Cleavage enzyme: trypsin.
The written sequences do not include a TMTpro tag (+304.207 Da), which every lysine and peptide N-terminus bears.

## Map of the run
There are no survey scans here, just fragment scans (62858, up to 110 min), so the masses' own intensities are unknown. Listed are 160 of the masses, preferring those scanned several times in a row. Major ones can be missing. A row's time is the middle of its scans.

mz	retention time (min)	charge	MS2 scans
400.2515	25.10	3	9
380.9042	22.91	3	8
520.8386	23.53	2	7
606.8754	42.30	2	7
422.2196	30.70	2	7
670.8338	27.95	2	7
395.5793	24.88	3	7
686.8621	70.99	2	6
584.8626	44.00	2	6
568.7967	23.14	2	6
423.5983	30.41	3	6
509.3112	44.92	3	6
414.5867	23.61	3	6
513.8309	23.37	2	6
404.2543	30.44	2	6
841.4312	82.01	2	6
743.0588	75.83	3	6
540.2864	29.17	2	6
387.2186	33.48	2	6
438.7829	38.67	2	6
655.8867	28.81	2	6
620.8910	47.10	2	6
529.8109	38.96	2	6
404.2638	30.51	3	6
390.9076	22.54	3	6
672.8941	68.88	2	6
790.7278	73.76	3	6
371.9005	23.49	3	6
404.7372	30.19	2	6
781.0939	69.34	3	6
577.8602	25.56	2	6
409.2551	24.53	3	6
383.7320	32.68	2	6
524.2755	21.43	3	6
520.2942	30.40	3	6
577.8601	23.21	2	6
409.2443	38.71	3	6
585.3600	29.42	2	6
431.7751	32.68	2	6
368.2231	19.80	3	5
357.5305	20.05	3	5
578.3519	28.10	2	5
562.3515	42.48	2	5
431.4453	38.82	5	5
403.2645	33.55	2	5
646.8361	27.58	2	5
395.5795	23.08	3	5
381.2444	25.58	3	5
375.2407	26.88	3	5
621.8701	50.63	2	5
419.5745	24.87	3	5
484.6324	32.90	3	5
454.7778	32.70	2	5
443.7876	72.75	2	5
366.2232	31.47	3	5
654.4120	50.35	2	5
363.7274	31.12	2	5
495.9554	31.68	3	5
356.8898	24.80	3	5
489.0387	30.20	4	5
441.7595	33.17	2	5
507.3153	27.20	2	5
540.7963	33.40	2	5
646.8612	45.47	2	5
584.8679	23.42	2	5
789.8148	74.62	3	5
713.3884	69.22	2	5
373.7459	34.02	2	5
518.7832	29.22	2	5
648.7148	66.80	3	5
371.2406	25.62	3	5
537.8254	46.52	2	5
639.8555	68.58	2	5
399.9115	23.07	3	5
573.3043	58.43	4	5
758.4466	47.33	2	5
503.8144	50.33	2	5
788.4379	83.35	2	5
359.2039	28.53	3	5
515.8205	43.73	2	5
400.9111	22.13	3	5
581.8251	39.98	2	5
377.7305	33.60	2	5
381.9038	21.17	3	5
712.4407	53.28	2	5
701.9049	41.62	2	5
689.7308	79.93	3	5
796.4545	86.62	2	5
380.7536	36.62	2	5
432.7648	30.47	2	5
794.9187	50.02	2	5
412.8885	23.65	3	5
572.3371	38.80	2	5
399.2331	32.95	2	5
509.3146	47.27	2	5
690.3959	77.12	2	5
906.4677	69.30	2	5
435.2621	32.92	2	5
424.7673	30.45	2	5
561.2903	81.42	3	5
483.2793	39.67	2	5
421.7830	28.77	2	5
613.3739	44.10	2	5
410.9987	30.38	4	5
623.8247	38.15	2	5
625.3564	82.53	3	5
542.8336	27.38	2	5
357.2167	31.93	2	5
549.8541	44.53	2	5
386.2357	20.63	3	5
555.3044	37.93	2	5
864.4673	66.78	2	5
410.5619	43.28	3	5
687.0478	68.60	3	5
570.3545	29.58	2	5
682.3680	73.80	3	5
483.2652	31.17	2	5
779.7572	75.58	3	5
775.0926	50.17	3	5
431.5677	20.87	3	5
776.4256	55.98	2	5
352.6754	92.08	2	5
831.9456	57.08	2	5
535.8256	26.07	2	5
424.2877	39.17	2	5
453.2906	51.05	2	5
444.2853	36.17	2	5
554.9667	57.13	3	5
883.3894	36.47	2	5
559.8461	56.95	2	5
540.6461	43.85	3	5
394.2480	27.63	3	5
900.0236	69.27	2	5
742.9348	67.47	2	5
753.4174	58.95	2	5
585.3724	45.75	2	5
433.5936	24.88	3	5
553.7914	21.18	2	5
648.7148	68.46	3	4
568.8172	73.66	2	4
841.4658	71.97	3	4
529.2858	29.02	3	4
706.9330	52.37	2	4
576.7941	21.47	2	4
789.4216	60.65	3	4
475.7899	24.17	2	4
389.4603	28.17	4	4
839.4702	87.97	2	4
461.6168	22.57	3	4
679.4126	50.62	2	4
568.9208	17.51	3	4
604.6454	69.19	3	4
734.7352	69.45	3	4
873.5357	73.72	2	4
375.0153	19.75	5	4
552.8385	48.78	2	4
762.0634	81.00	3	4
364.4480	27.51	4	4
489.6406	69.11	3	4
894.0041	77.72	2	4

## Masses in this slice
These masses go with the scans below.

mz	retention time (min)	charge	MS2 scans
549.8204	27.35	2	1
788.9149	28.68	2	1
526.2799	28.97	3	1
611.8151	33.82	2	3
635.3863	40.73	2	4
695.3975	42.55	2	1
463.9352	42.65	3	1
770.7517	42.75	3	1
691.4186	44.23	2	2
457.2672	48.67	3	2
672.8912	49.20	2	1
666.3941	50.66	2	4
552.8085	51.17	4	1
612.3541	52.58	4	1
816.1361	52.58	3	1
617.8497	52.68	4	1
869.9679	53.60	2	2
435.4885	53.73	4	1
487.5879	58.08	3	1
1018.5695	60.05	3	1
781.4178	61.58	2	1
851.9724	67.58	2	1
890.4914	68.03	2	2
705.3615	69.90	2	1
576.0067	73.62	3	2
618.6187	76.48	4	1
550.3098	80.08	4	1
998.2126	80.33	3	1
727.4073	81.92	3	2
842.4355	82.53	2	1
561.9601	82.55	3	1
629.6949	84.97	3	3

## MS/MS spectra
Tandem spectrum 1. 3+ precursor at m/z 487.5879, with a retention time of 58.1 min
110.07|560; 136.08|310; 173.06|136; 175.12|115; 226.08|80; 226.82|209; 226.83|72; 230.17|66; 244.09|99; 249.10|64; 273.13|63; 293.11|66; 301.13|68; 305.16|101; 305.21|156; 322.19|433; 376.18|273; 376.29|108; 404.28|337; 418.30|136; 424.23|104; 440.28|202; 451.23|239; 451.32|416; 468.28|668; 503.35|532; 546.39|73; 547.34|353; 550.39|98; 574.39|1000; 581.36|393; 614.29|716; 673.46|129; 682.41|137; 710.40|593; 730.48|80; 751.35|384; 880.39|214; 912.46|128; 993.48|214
Best match: YLEHYEFR
Probability correct: 99%
Runners-up: n/a
Interpreted peaks: {"110.07": "imm. H", "136.08": "imm. Y", "175.12": "y1", "273.13": "internal HY-CO", "293.11": "internal YE", "301.13": "internal HY", "305.16": "y2-NH3", "305.21": "cleaved tag", "322.19": "y2", "376.18": "y5(2+)", "424.23": "b4(2+)", "440.28": "a1", "451.23": "y3", "468.28": "b1", "581.36": "b2", "614.29": "y4", "682.41": "a3", "710.40": "b3", "751.35": "y5", "880.39": "y6", "993.48": "y7"}

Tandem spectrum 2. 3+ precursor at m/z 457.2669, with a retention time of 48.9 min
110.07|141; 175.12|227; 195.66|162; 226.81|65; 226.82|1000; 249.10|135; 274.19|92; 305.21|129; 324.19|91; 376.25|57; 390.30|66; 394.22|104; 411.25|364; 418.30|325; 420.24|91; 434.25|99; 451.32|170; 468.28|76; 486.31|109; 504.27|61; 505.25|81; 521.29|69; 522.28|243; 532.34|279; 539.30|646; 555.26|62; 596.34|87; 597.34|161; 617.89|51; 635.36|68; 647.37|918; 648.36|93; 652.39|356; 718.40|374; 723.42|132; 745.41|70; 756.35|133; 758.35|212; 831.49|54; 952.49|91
Best match: INDAIQHVR
Probability correct: 99%
Runners-up: n/a
Interpreted peaks: {"110.07": "imm. H", "175.12": "y1", "274.19": "y2", "305.21": "cleaved tag", "390.30": "a1", "394.22": "y3-NH3", "411.25": "y3", "418.30": "b1", "521.29": "y4-H2O", "522.28": "y4-NH3", "532.34": "b2", "539.30": "y4", "635.36": "y5-NH3", "647.37": "b3", "652.39": "y5", "718.40": "b4", "723.42": "y6", "831.49": "b5", "952.49": "y8"}

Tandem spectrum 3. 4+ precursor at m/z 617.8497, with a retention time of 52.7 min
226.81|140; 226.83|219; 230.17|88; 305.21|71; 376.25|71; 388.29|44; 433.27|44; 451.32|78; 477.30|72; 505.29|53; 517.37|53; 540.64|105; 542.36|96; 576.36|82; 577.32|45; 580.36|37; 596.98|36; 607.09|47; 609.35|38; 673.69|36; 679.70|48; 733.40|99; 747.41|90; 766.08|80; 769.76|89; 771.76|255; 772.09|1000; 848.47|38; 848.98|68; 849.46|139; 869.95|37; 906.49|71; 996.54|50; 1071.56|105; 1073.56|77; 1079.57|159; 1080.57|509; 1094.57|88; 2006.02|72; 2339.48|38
Best match: ATVTGDGLSQEAKEK, carrying a sodium ion in place of a proton (+21.982 Da) at an undetermined site
Probability correct: 90%
Runners-up: n/a
Interpreted peaks: {"305.21": "cleaved tag", "376.25": "b1", "451.32": "y1", "477.30": "b2", "540.64": "y9(3+)", "542.36": "y4(2+)", "576.36": "b3", "580.36": "y2", "609.35": "y5-NH3(2+)", "849.46": "b6", "906.49": "b7", "996.54": "y13(2+)"}

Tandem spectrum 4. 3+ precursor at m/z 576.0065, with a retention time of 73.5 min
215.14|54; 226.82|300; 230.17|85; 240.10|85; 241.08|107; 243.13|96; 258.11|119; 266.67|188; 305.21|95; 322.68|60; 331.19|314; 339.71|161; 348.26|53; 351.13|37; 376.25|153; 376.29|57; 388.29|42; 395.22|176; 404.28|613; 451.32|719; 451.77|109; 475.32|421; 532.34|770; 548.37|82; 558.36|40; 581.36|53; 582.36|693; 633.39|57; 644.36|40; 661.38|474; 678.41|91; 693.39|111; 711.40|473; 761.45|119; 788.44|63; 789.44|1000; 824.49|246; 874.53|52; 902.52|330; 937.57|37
Best match: VQEQLLEMK
Probability correct: 99%
Runners-up: n/a
Interpreted peaks: {"215.14": "internal LE-CO", "240.10": "internal QE-H2O", "243.13": "internal LE", "258.11": "internal QE", "305.21": "cleaved tag", "376.29": "a1", "404.28": "b1", "451.32": "y1", "532.34": "b2", "582.36": "y2", "633.39": "a3", "644.36": "b3-NH3", "661.38": "b3", "693.39": "y3-H2O", "711.40": "y3", "761.45": "a4", "789.44": "b4", "824.49": "y4", "874.53": "a5", "902.52": "b5", "937.57": "y5"}

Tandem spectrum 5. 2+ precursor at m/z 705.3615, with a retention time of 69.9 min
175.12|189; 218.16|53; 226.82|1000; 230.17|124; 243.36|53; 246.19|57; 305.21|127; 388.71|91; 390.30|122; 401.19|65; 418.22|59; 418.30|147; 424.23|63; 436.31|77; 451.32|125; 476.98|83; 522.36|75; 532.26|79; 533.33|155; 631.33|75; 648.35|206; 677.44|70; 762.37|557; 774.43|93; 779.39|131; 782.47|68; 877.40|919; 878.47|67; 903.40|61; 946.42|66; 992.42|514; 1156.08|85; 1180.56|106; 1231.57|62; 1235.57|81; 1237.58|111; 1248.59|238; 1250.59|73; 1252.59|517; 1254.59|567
Best match: LN[Deamidated]DMVNWGR
Probability correct: 99%
Runners-up: n/a
Interpreted peaks: {"175.12": "y1", "305.21": "cleaved tag", "390.30": "a1", "401.19": "y3-NH3", "418.22": "y3", "418.30": "b1", "532.26": "y4", "533.33": "b2", "631.33": "y5", "648.35": "b3", "762.37": "y6", "779.39": "b4", "877.40": "y7", "992.42": "y8"}

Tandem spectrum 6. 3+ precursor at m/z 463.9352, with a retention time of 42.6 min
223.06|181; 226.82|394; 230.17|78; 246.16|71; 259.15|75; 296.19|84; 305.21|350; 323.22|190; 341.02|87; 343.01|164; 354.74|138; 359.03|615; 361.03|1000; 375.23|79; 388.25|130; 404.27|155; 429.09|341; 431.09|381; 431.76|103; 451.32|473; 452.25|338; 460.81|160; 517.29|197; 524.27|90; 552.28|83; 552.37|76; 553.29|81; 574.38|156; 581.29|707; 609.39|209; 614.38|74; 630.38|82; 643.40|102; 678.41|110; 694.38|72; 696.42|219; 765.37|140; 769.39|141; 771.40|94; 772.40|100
Best match: M[Oxidation]ELSGTK
Probability correct: 99%
Runners-up: n/a
Interpreted peaks: {"296.19": "y3-H2O(2+)", "305.21": "cleaved tag", "451.32": "y1", "452.25": "b1", "517.29": "b2-CH4SO", "552.37": "y2", "553.29": "a2", "581.29": "b2", "609.39": "y3", "630.38": "b3-CH4SO", "678.41": "y4-H2O", "694.38": "b3", "696.42": "y4"}

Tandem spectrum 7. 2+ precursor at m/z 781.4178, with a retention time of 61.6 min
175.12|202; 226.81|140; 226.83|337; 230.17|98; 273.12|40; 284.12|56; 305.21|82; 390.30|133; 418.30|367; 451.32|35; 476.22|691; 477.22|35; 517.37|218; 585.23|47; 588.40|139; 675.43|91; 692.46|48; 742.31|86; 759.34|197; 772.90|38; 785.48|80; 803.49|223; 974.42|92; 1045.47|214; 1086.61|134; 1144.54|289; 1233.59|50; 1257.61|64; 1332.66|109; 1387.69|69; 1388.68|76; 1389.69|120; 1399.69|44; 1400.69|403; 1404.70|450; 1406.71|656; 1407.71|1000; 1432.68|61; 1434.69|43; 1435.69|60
Best match: LVASQPADWDR
Probability correct: 99%
Runners-up: n/a
Interpreted peaks: {"175.12": "y1", "273.12": "y2-NH3", "284.12": "internal PAD", "305.21": "cleaved tag", "390.30": "a1", "418.30": "b1", "476.22": "y3", "517.37": "b2", "585.23": "internal PADWD", "588.40": "b3", "675.43": "b4", "742.31": "y6-NH3", "759.34": "y6", "772.90": "precursor-NH3(2+)", "785.48": "b5-H2O", "803.49": "b5", "974.42": "y8", "1045.47": "y9", "1086.61": "b8", "1144.54": "y10"}

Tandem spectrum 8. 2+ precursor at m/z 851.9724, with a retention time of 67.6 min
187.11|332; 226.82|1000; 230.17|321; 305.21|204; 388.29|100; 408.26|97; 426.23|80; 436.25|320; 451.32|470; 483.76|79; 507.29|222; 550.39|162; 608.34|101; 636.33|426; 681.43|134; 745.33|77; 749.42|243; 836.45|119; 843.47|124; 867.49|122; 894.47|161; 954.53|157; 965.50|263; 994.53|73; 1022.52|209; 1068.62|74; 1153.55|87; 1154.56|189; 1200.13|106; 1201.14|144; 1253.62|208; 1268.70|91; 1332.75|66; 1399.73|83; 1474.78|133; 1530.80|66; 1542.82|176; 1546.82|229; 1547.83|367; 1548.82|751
Best match: MAEISGEMVK
Probability correct: 99%
Runners-up: n/a
Interpreted peaks: {"305.21": "cleaved tag", "408.26": "a1", "436.25": "b1", "451.32": "y1", "507.29": "b2", "550.39": "y2", "608.34": "a3", "636.33": "b3", "681.43": "y3", "749.42": "b4", "836.45": "b5", "867.49": "y5", "954.53": "y6", "1022.52": "b7", "1153.55": "b8"}

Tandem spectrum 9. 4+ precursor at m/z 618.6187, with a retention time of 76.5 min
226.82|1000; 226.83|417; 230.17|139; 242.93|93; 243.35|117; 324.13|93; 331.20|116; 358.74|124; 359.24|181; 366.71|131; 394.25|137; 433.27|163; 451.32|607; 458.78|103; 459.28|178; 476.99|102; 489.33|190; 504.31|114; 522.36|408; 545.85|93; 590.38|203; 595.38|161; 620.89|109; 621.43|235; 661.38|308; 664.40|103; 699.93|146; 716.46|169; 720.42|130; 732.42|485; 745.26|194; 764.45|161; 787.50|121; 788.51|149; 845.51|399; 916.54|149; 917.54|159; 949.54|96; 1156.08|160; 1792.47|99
Best match: QVEALVEASKEEVK
Probability correct: 99%
Runners-up: n/a
Interpreted peaks: {"433.27": "b1", "451.32": "y1", "620.89": "y5(2+)", "661.38": "b3", "664.40": "y6(2+)", "699.93": "y7(2+)", "720.42": "internal EASK", "732.42": "b4", "764.45": "y8(2+)", "845.51": "b5"}
Likely co-fragmented peptide: QAIVAEVSEVAK, charge 3, m/z 618.04; its peaks: b2 504.31, y2 522.36, y3 621.43, b4 716.46, b5 787.50, b6 916.54

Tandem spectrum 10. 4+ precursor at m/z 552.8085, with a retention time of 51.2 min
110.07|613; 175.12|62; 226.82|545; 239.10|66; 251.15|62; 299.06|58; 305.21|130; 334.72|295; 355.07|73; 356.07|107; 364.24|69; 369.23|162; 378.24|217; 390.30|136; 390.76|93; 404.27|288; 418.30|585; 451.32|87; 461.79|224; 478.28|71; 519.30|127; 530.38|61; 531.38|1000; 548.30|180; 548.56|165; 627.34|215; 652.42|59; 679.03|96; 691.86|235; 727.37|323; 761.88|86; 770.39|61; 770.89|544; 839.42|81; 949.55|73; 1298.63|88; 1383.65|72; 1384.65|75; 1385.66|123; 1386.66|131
Best match: ILHSAETDDDLKSR
Probability correct: 99%
Runners-up: n/a
Interpreted peaks: {"110.07": "imm. H", "175.12": "y1", "251.15": "internal LH", "305.21": "cleaved tag", "334.72": "b3(2+)", "369.23": "b4-H2O(2+)", "378.24": "b4(2+)", "390.30": "a1", "404.27": "y4(2+)", "418.30": "b1", "461.79": "y5(2+)", "478.28": "b6(2+)", "519.30": "y6(2+)", "531.38": "b2", "548.30": "precursor-H2O(4+)", "548.56": "precursor-NH3(4+)", "627.34": "y8(2+)", "691.86": "y9(2+)", "727.37": "y10(2+)", "761.88": "y11-H2O(2+)", "770.89": "y11(2+)", "839.42": "y12(2+)"}

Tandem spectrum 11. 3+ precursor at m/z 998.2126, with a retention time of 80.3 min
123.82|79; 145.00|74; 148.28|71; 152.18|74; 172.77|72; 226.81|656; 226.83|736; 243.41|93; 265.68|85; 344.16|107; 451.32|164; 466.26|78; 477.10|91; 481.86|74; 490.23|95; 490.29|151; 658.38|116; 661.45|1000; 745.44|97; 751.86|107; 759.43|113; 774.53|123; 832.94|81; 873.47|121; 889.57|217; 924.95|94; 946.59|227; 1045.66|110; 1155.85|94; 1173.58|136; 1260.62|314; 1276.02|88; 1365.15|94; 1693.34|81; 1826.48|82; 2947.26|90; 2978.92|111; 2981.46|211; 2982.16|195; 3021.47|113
Best match: NAPATNGGADSPYTQVVVGDIPLK
Probability correct: 99%
Runners-up: n/a
Interpreted peaks: {"451.32": "y1", "490.23": "internal PYTQ", "490.29": "b2", "658.38": "b4", "661.45": "y3", "759.43": "b5", "774.53": "y4", "873.47": "b6", "889.57": "y5", "946.59": "y6", "1045.66": "y7", "1173.58": "b10", "1260.62": "b11"}

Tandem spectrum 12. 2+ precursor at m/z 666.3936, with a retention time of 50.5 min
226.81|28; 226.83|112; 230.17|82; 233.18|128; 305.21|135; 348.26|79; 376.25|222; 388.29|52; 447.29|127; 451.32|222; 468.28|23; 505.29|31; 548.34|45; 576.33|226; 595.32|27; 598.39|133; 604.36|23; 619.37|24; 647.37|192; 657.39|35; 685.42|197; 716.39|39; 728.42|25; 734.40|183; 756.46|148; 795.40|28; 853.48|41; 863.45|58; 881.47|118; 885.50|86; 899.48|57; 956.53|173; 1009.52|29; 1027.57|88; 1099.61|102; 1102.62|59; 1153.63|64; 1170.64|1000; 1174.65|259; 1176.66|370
Best match: AAEASFK
Probability correct: 99%
Runners-up: n/a
Interpreted peaks: {"305.21": "cleaved tag", "348.26": "a1", "376.25": "b1", "447.29": "b2", "451.32": "y1", "548.34": "a3", "576.33": "b3", "598.39": "y2", "619.37": "a4", "647.37": "b4", "657.39": "precursor-H2O(2+)", "685.42": "y3", "716.39": "b5-H2O", "734.40": "b5", "756.46": "y4", "853.48": "a6", "863.45": "b6-H2O", "881.47": "b6", "885.50": "y5", "956.53": "y6"}

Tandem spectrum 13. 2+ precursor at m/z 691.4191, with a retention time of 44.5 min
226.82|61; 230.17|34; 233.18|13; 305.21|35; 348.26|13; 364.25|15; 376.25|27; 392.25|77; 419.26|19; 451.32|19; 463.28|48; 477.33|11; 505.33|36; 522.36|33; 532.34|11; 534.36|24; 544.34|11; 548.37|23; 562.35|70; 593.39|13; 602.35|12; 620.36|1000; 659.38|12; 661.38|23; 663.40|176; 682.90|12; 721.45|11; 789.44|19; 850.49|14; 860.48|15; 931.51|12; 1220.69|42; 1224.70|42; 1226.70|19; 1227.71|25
Best match: NIEQAAK
Probability correct: 85%
Runners-up: another sequence or form (confidence 15%)
Interpreted peaks: {"305.21": "cleaved tag", "419.26": "b1", "451.32": "y1", "505.33": "y2-NH3", "522.36": "y2", "532.34": "b2", "593.39": "y3", "661.38": "b3", "682.90": "precursor-NH3(2+)", "721.45": "y4", "789.44": "b4", "850.49": "y5", "860.48": "b5", "931.51": "b6"}

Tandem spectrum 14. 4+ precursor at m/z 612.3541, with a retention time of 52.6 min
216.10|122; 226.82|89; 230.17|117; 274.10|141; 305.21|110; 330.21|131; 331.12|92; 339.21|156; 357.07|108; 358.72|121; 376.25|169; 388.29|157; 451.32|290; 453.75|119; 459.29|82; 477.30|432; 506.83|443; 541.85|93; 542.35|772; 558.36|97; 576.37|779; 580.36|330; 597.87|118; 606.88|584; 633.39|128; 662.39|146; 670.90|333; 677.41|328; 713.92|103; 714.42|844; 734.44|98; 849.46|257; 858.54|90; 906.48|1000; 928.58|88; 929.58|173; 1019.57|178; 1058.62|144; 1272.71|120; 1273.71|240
Relative to scan 3, the neutral mass is about 21.98 Da lighter. Recurring here: scan 3's b1, b2, b3, b6, b7, y1, y2 and y4(2+).
Best match: ATVTGDGLSQEAKEK
Probability correct: 99%
Runners-up: n/a
Interpreted peaks: {"216.10": "internal SQ", "274.10": "internal TGD", "305.21": "cleaved tag", "331.12": "internal TGDG", "376.25": "b1", "451.32": "y1", "459.29": "b2-H2O", "477.30": "b2", "506.83": "y3(2+)", "542.35": "y4(2+)", "558.36": "b3-H2O", "576.37": "b3", "580.36": "y2", "597.87": "y5-H2O(2+)", "606.88": "y5(2+)", "633.39": "internal EAK", "662.39": "y6-NH3(2+)", "670.90": "y6(2+)", "677.41": "b4", "714.42": "y7(2+)", "734.44": "b5", "849.46": "b6", "906.48": "b7", "1019.57": "b8"}

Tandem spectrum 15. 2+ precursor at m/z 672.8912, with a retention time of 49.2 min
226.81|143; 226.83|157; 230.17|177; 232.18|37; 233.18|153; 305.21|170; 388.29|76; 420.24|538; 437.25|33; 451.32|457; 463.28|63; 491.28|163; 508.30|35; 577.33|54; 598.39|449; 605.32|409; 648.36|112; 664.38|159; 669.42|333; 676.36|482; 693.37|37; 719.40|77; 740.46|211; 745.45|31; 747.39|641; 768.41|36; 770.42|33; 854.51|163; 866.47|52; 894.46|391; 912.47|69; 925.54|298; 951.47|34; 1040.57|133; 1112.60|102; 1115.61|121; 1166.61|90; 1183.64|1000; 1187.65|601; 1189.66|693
Best match: DANAAFK
Probability correct: 99%
Runners-up: n/a
Interpreted peaks: {"305.21": "cleaved tag", "420.24": "b1", "451.32": "y1", "491.28": "b2", "577.33": "a3", "598.39": "y2", "605.32": "b3", "648.36": "a4", "664.38": "precursor-NH3(2+)", "669.42": "y3", "676.36": "b4", "719.40": "a5", "740.46": "y4", "747.39": "b5", "854.51": "y5", "866.47": "a6", "894.46": "b6", "925.54": "y6"}

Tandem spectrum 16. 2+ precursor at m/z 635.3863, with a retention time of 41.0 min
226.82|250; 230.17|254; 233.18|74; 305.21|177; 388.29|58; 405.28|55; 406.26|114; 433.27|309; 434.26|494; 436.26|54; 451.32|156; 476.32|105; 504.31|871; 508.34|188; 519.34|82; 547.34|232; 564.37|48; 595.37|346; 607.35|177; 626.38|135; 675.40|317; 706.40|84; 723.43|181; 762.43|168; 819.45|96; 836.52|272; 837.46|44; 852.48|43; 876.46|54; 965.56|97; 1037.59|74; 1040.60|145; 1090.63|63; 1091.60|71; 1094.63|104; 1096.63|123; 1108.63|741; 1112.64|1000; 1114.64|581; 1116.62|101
Best match: LTADGGK
Probability correct: 45%
Runners-up: another sequence or form (confidence 55%)
Interpreted peaks: {"305.21": "cleaved tag", "451.32": "y1", "508.34": "y2", "519.34": "b2", "626.38": "precursor-H2O(2+)", "762.43": "b5", "819.45": "b6", "852.48": "y6"}

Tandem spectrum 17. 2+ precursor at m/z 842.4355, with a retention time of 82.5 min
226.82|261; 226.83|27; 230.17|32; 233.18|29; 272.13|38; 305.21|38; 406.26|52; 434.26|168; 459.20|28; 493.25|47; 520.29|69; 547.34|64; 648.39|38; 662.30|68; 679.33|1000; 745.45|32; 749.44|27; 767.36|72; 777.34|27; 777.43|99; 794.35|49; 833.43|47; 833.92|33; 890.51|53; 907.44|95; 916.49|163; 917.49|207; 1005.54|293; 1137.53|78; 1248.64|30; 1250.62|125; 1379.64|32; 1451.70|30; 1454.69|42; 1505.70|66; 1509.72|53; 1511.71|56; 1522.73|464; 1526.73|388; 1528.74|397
Best match: ELTELDWGFNR
Probability correct: 99%
Runners-up: n/a
Interpreted peaks: {"272.13": "y2-NH3", "305.21": "cleaved tag", "406.26": "a1", "434.26": "b1", "493.25": "y4", "547.34": "b2", "648.39": "b3", "662.30": "y5-NH3", "679.33": "y5", "749.44": "a4", "777.43": "b4", "794.35": "y6", "833.43": "precursor-H2O(2+)", "833.92": "precursor-NH3(2+)", "890.51": "b5", "907.44": "y7", "1005.54": "b6", "1137.53": "y9", "1248.64": "b8", "1250.62": "y10"}

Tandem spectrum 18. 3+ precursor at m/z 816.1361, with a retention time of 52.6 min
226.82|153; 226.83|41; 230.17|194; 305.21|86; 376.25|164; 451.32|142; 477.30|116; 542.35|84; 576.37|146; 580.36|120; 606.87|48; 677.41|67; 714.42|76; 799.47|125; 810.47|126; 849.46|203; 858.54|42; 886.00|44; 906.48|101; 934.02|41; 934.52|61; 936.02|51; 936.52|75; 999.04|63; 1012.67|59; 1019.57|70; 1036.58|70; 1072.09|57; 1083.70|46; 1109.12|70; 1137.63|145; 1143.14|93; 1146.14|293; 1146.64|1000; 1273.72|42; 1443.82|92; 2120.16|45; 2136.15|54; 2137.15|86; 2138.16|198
The same neutral mass as scan 14, at another charge and at about the same time. Recurring here: that scan's b6, b7, b8, y1, y2, y4(2+), y5(2+) and y7(2+).
Best match: ATVTGDGLSQEAKEK
Probability correct: 99%
Runners-up: n/a
Interpreted peaks: {"305.21": "cleaved tag", "376.25": "b1", "451.32": "y1", "477.30": "b2", "542.35": "y4(2+)", "576.37": "b3", "580.36": "y2", "606.87": "y5(2+)", "677.41": "b4", "714.42": "y7(2+)", "799.47": "y9(2+)", "810.47": "precursor-NH3(3+)", "849.46": "b6", "906.48": "b7", "934.02": "b13(2+)", "934.52": "b13(2+)+i", "936.02": "y12(2+)", "936.52": "y12(2+)+i", "1012.67": "y3", "1019.57": "b8", "1083.70": "y4"}

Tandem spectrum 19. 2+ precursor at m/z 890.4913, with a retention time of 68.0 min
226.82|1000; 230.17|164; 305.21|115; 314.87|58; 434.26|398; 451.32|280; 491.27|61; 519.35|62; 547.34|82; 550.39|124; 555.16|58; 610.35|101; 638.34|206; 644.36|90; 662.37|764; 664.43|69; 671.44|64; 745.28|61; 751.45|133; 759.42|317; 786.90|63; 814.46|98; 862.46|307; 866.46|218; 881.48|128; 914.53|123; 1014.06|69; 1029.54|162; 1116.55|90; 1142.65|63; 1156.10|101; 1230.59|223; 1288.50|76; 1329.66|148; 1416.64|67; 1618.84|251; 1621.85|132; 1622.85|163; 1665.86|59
Best match: EGFIDYSNVK
Probability correct: 99%
Runners-up: n/a
Interpreted peaks: {"305.21": "cleaved tag", "434.26": "b1", "451.32": "y1", "491.27": "b2", "550.39": "y2", "610.35": "a3", "638.34": "b3", "664.43": "y3", "751.45": "y4", "866.46": "b5", "881.48": "precursor-H2O(2+)", "914.53": "y5", "1029.54": "b6", "1116.55": "b7", "1142.65": "y7", "1230.59": "b8", "1329.66": "b9"}

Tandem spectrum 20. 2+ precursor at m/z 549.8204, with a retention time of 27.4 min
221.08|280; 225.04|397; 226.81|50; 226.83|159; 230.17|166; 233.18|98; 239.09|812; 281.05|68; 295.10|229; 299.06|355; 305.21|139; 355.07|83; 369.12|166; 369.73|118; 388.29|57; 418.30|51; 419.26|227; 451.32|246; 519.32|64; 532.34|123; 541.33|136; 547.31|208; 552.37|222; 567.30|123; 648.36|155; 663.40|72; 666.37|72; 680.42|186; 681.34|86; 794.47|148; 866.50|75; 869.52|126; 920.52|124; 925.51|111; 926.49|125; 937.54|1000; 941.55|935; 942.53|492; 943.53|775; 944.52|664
Best match: INPHSAR
Probability correct: 80%
Runners-up: another sequence or form (confidence 20%)
Interpreted peaks: {"305.21": "cleaved tag", "418.30": "b1", "532.34": "b2", "567.30": "y5", "681.34": "y6"}

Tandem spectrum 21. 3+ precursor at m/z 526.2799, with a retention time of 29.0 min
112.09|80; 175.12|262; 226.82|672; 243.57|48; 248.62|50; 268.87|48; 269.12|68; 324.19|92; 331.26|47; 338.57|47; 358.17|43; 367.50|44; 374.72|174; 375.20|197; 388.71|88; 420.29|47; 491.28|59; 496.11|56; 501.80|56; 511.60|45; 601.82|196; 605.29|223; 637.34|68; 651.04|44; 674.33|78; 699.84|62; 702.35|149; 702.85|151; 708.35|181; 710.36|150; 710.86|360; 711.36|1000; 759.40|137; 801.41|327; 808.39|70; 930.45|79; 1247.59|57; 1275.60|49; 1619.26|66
Best match: GEREPVTEAER
Probability correct: 99%
Runners-up: n/a
Interpreted peaks: {"112.09": "imm. R-NH3", "175.12": "y1", "324.19": "b3(2+)", "358.17": "y3-NH3", "375.20": "y3", "388.71": "b4(2+)", "491.28": "b2", "601.82": "b8(2+)", "605.29": "y5", "637.34": "b9(2+)", "759.40": "b4-NH3", "801.41": "y7", "930.45": "y8"}

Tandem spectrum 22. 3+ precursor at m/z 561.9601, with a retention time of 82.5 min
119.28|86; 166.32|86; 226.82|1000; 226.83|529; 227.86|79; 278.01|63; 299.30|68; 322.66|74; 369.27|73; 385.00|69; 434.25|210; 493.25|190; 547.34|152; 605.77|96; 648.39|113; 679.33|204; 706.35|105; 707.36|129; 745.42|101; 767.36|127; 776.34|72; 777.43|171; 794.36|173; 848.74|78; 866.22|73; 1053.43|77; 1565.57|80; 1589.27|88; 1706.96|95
The same neutral mass as scan 17, in a different charge state and at about the same time. Shared peaks include scan 17's b1, b2, b3, b4, y4, y5 and y6.
Best match: ELTELDWGFNR
Probability correct: 99%
Runners-up: n/a
Interpreted peaks: {"434.25": "b1", "493.25": "y4", "547.34": "b2", "648.39": "b3", "679.33": "y5", "776.34": "y6-H2O", "777.43": "b4", "794.36": "y6"}

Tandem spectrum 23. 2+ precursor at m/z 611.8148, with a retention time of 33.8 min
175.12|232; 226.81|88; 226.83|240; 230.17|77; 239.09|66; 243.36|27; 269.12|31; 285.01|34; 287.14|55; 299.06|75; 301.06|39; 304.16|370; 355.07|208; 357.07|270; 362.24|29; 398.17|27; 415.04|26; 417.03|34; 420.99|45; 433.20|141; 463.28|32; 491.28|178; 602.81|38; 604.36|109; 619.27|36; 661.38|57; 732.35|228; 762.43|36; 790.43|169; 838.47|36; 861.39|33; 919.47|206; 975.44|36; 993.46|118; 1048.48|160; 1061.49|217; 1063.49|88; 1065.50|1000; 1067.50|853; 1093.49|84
Best match: GEIGEEER
Probability correct: 99%
Runners-up: n/a
Interpreted peaks: {"175.12": "y1", "287.14": "y2-NH3", "304.16": "y2", "362.24": "b1", "433.20": "y3", "463.28": "a2", "491.28": "b2", "602.81": "precursor-H2O(2+)", "604.36": "b3", "619.27": "y5", "661.38": "b4", "732.35": "y6", "762.43": "a5", "790.43": "b5", "861.39": "y7", "919.47": "b6"}

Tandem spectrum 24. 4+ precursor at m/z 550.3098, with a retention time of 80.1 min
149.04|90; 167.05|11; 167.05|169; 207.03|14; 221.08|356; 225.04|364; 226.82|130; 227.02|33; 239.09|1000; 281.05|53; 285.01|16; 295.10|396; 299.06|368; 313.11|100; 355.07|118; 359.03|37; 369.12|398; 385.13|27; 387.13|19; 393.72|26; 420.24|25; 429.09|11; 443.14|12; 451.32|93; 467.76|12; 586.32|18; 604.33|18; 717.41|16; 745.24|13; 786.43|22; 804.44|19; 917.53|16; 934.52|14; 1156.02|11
Best match: DPSLSLYAIPDGDVK
Probability correct: 90%
Runners-up: n/a
Interpreted peaks: {"420.24": "b1", "451.32": "y1", "467.76": "y6(2+)", "586.32": "b3-H2O", "604.33": "b3", "717.41": "b4", "786.43": "b5-H2O", "804.44": "b5", "917.53": "b6", "934.52": "y6"}

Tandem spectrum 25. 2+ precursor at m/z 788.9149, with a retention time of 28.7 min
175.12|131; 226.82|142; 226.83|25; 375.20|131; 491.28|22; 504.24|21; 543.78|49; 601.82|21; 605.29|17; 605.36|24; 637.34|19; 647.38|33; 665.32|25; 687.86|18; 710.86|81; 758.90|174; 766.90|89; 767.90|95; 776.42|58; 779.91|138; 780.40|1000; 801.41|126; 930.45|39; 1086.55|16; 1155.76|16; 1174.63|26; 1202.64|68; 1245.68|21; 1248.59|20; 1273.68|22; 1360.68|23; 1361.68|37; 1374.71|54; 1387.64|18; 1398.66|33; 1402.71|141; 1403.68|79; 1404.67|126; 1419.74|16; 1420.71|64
Same neutral mass as scan 21, at another charge and at about the same time. Recurring here: that scan's b2, b8(2+), b9(2+), y1, y3, y5, y7 and y8.
Best match: GEREPVTEAER
Probability correct: 99%
Runners-up: n/a
Interpreted peaks: {"175.12": "y1", "375.20": "y3", "491.28": "b2", "504.24": "y4", "543.78": "y9(2+)", "601.82": "b8(2+)", "605.29": "y5", "637.34": "b9(2+)", "647.38": "b3", "776.42": "b4", "779.91": "precursor-H2O(2+)", "780.40": "precursor-NH3(2+)", "801.41": "y7", "930.45": "y8", "1086.55": "y9", "1174.63": "a8", "1202.64": "b8", "1245.68": "a9", "1273.68": "b9", "1402.71": "b10"}

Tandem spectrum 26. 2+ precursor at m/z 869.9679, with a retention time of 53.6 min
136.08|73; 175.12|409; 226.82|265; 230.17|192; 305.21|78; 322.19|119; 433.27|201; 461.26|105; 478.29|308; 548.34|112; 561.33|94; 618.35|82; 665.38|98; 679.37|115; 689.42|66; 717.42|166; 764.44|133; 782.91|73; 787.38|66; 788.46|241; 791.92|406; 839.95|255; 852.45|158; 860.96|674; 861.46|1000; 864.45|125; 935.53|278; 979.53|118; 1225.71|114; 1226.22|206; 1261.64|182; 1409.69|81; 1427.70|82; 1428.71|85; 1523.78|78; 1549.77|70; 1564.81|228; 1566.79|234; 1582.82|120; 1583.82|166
Best match: QQGVAFPNDFRR
Probability correct: 99%
Runners-up: n/a
Interpreted peaks: {"175.12": "y1", "305.21": "cleaved tag", "433.27": "b1", "461.26": "y3-NH3", "478.29": "y3", "561.33": "b2", "618.35": "b3", "689.42": "a4", "717.42": "b4", "782.91": "b11(2+)", "787.38": "y6-NH3", "788.46": "b5", "860.96": "precursor-H2O(2+)", "861.46": "precursor-NH3(2+)", "935.53": "b6", "1261.64": "b9", "1564.81": "b11"}

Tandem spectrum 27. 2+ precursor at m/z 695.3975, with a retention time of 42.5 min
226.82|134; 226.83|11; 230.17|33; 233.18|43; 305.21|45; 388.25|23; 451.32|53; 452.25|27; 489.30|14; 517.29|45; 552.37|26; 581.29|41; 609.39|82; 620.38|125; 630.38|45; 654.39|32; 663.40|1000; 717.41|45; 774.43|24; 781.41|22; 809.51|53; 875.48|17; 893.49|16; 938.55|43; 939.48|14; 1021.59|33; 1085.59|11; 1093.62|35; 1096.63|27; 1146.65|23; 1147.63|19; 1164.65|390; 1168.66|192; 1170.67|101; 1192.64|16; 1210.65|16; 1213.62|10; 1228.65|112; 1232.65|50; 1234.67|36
Same neutral mass as scan 6, in a different charge state and at about the same time. Shared peaks include that scan's b1, b2, y1, y2 and y3.
Best match: M[Oxidation]ELSGTK
Probability correct: 90%
Runners-up: n/a
Interpreted peaks: {"305.21": "cleaved tag", "451.32": "y1", "452.25": "b1", "517.29": "b2-CH4SO", "552.37": "y2", "581.29": "b2", "609.39": "y3", "630.38": "b3-CH4SO", "663.40": "precursor-CH4SO(2+)", "717.41": "b4-CH4SO", "774.43": "b5-CH4SO", "781.41": "b4", "809.51": "y5", "875.48": "b6-CH4SO", "938.55": "y6", "939.48": "b6"}

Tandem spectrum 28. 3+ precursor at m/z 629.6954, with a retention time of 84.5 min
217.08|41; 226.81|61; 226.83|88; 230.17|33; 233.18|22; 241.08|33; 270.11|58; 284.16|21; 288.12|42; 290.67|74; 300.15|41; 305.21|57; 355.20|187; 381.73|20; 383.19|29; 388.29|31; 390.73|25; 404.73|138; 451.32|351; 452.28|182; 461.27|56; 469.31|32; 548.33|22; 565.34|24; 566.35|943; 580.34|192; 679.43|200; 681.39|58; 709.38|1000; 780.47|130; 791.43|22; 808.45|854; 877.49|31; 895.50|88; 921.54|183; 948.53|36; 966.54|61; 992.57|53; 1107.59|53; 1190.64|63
Best match: FQEVIADTIDK
Probability correct: 99%
Runners-up: n/a
Interpreted peaks: {"217.08": "internal DT", "270.11": "internal ADT-H2O", "288.12": "internal ADT", "300.15": "internal IAD", "305.21": "cleaved tag", "451.32": "y1", "452.28": "b1", "548.33": "y2-H2O", "566.35": "y2", "580.34": "b2", "679.43": "y3", "681.39": "a3", "709.38": "b3", "791.43": "b4-NH3", "808.45": "b4", "877.49": "y5-H2O", "895.50": "y5", "921.54": "b5", "948.53": "y6-H2O", "966.54": "y6", "992.57": "b6", "1107.59": "b7", "1190.64": "b8-H2O"}

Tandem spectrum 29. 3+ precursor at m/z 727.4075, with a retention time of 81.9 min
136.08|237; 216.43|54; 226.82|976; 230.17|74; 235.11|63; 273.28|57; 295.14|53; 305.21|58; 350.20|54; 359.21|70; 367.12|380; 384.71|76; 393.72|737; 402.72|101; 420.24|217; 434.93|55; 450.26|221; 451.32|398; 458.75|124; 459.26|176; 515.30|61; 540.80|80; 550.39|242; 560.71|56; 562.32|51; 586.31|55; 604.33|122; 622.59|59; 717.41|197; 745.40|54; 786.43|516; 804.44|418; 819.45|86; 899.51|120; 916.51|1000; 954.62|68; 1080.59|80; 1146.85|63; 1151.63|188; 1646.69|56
Best match: DPSLSLYAIPD[Dehydrated]GDVK
Probability correct: 45%
Runners-up: DPSLSLYAIPDGD[Dehydrated]VK (confidence 45%)
The doubt is over which residue is modified.
Interpreted peaks under the best match: {"136.08": "imm. Y", "235.11": "internal YA", "305.21": "cleaved tag", "367.12": "internal PD[Dehydrated]GD", "420.24": "b1", "451.32": "y1", "458.75": "y6(2+)", "515.30": "y7(2+)", "550.39": "y2", "586.31": "b3-H2O", "604.33": "b3", "717.41": "b4", "786.43": "b5-H2O", "804.44": "b5", "819.45": "y5", "899.51": "b6-H2O", "916.51": "y6", "1080.59": "b7", "1151.63": "b8"}

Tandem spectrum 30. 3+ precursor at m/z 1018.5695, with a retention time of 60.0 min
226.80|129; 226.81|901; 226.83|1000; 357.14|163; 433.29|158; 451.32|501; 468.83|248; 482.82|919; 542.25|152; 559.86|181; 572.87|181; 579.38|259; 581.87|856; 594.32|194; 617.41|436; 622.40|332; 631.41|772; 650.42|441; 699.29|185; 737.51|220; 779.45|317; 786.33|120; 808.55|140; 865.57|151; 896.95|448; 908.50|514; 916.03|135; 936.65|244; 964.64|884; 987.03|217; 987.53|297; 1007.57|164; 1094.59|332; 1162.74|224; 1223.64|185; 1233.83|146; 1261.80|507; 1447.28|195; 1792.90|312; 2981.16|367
Best match: KAGVPTVPGSDGGVESVEEAQK
Probability correct: 99%
Runners-up: n/a
Interpreted peaks: {"357.14": "internal PGSD", "433.29": "b3(2+)", "451.32": "y1", "482.82": "b4(2+)", "572.87": "b6-H2O(2+)", "579.38": "y2", "581.87": "b6(2+)", "622.40": "b7-H2O(2+)", "631.41": "b7(2+)", "650.42": "y3", "737.51": "b1", "779.45": "y4", "808.55": "b2", "865.57": "b3", "896.95": "y15(2+)", "908.50": "y5", "916.03": "b14(2+)", "936.65": "a4", "964.64": "b4", "1007.57": "y6", "1094.59": "y7", "1162.74": "b6", "1223.64": "y8", "1261.80": "b7", "1792.90": "y15"}

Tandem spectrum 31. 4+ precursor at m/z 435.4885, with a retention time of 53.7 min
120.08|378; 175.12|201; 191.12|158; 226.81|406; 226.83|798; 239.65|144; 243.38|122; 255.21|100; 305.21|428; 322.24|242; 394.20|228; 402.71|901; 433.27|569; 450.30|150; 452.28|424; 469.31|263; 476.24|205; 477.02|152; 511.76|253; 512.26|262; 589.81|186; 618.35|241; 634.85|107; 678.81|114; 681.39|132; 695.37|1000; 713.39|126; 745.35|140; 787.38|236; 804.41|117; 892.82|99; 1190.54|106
The same neutral mass as scan 26, in a different charge state and at about the same time. The peaks in common include scan 26's b1, b3 and y1.
Best match: QQGVAFPNDFRR
Probability correct: 99%
Runners-up: n/a
Interpreted peaks: {"120.08": "imm. F", "175.12": "y1", "239.65": "y3(2+)", "305.21": "cleaved tag", "394.20": "y6-NH3(2+)", "402.71": "y6(2+)", "433.27": "b1", "476.24": "y7(2+)", "511.76": "y8(2+)", "512.26": "y8(2+)+i", "589.81": "y10(2+)", "618.35": "b3", "787.38": "y6-NH3", "804.41": "y6"}

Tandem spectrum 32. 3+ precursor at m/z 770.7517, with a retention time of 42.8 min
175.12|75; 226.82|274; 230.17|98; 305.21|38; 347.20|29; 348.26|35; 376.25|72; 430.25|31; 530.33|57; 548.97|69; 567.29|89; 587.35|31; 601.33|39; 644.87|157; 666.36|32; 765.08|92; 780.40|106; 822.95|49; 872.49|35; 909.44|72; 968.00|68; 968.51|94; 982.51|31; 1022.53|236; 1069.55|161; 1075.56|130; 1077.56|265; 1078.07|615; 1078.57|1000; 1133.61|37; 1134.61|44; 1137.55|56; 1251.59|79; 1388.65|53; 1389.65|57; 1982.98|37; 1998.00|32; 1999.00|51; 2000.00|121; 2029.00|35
Best match: AGGKHNDLENVGYTAR
Probability correct: 99%
Runners-up: n/a
Interpreted peaks: {"175.12": "y1", "305.21": "cleaved tag", "347.20": "y3", "348.26": "a1", "376.25": "b1", "530.33": "b5(2+)", "567.29": "y5", "587.35": "b6(2+)", "644.87": "b7(2+)", "666.36": "y6", "765.08": "precursor-NH3(3+)", "780.40": "y7", "822.95": "b10(2+)", "872.49": "b11(2+)", "909.44": "y8", "968.00": "y15(2+)", "968.51": "y15(2+)+i", "1022.53": "y9", "1137.55": "y10", "1251.59": "y11", "1388.65": "y12", "1389.65": "y12+i"}

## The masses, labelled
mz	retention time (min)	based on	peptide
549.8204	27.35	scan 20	INPHSAR (uncertain)
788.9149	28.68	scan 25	GEREPVTEAER
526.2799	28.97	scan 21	GEREPVTEAER
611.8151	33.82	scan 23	GEIGEEER
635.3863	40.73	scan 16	LTADGGK (only a guess)
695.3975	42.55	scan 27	M[Oxidation]ELSGTK
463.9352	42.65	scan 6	M[Oxidation]ELSGTK
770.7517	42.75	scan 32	AGGKHNDLENVGYTAR
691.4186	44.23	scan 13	NIEQAAK
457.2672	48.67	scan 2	INDAIQHVR
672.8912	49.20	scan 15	DANAAFK
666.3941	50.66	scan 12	AAEASFK
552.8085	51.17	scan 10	ILHSAETDDDLKSR
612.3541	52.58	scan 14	ATVTGDGLSQEAKEK
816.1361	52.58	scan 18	ATVTGDGLSQEAKEK
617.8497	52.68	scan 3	ATVTGDGLSQEAKEK with a sodium ion in place of a proton (+21.982 Da) (unlocalised)
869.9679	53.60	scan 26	QQGVAFPNDFRR
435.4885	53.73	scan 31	QQGVAFPNDFRR
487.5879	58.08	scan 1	YLEHYEFR
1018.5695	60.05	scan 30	KAGVPTVPGSDGGVESVEEAQK
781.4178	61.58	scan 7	LVASQPADWDR
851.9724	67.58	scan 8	MAEISGEMVK
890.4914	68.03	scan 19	EGFIDYSNVK
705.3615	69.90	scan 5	LN[Deamidated]DMVNWGR
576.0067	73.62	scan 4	VQEQLLEMK
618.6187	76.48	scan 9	QVEALVEASKEEVK
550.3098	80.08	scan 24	DPSLSLYAIPDGDVK
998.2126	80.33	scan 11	NAPATNGGADSPYTQVVVGDIPLK
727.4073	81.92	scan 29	DPSLSLYAIPD[Dehydrated]GDVK (site uncertain)
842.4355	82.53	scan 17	ELTELDWGFNR
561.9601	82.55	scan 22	ELTELDWGFNR
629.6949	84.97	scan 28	FQEVIADTIDK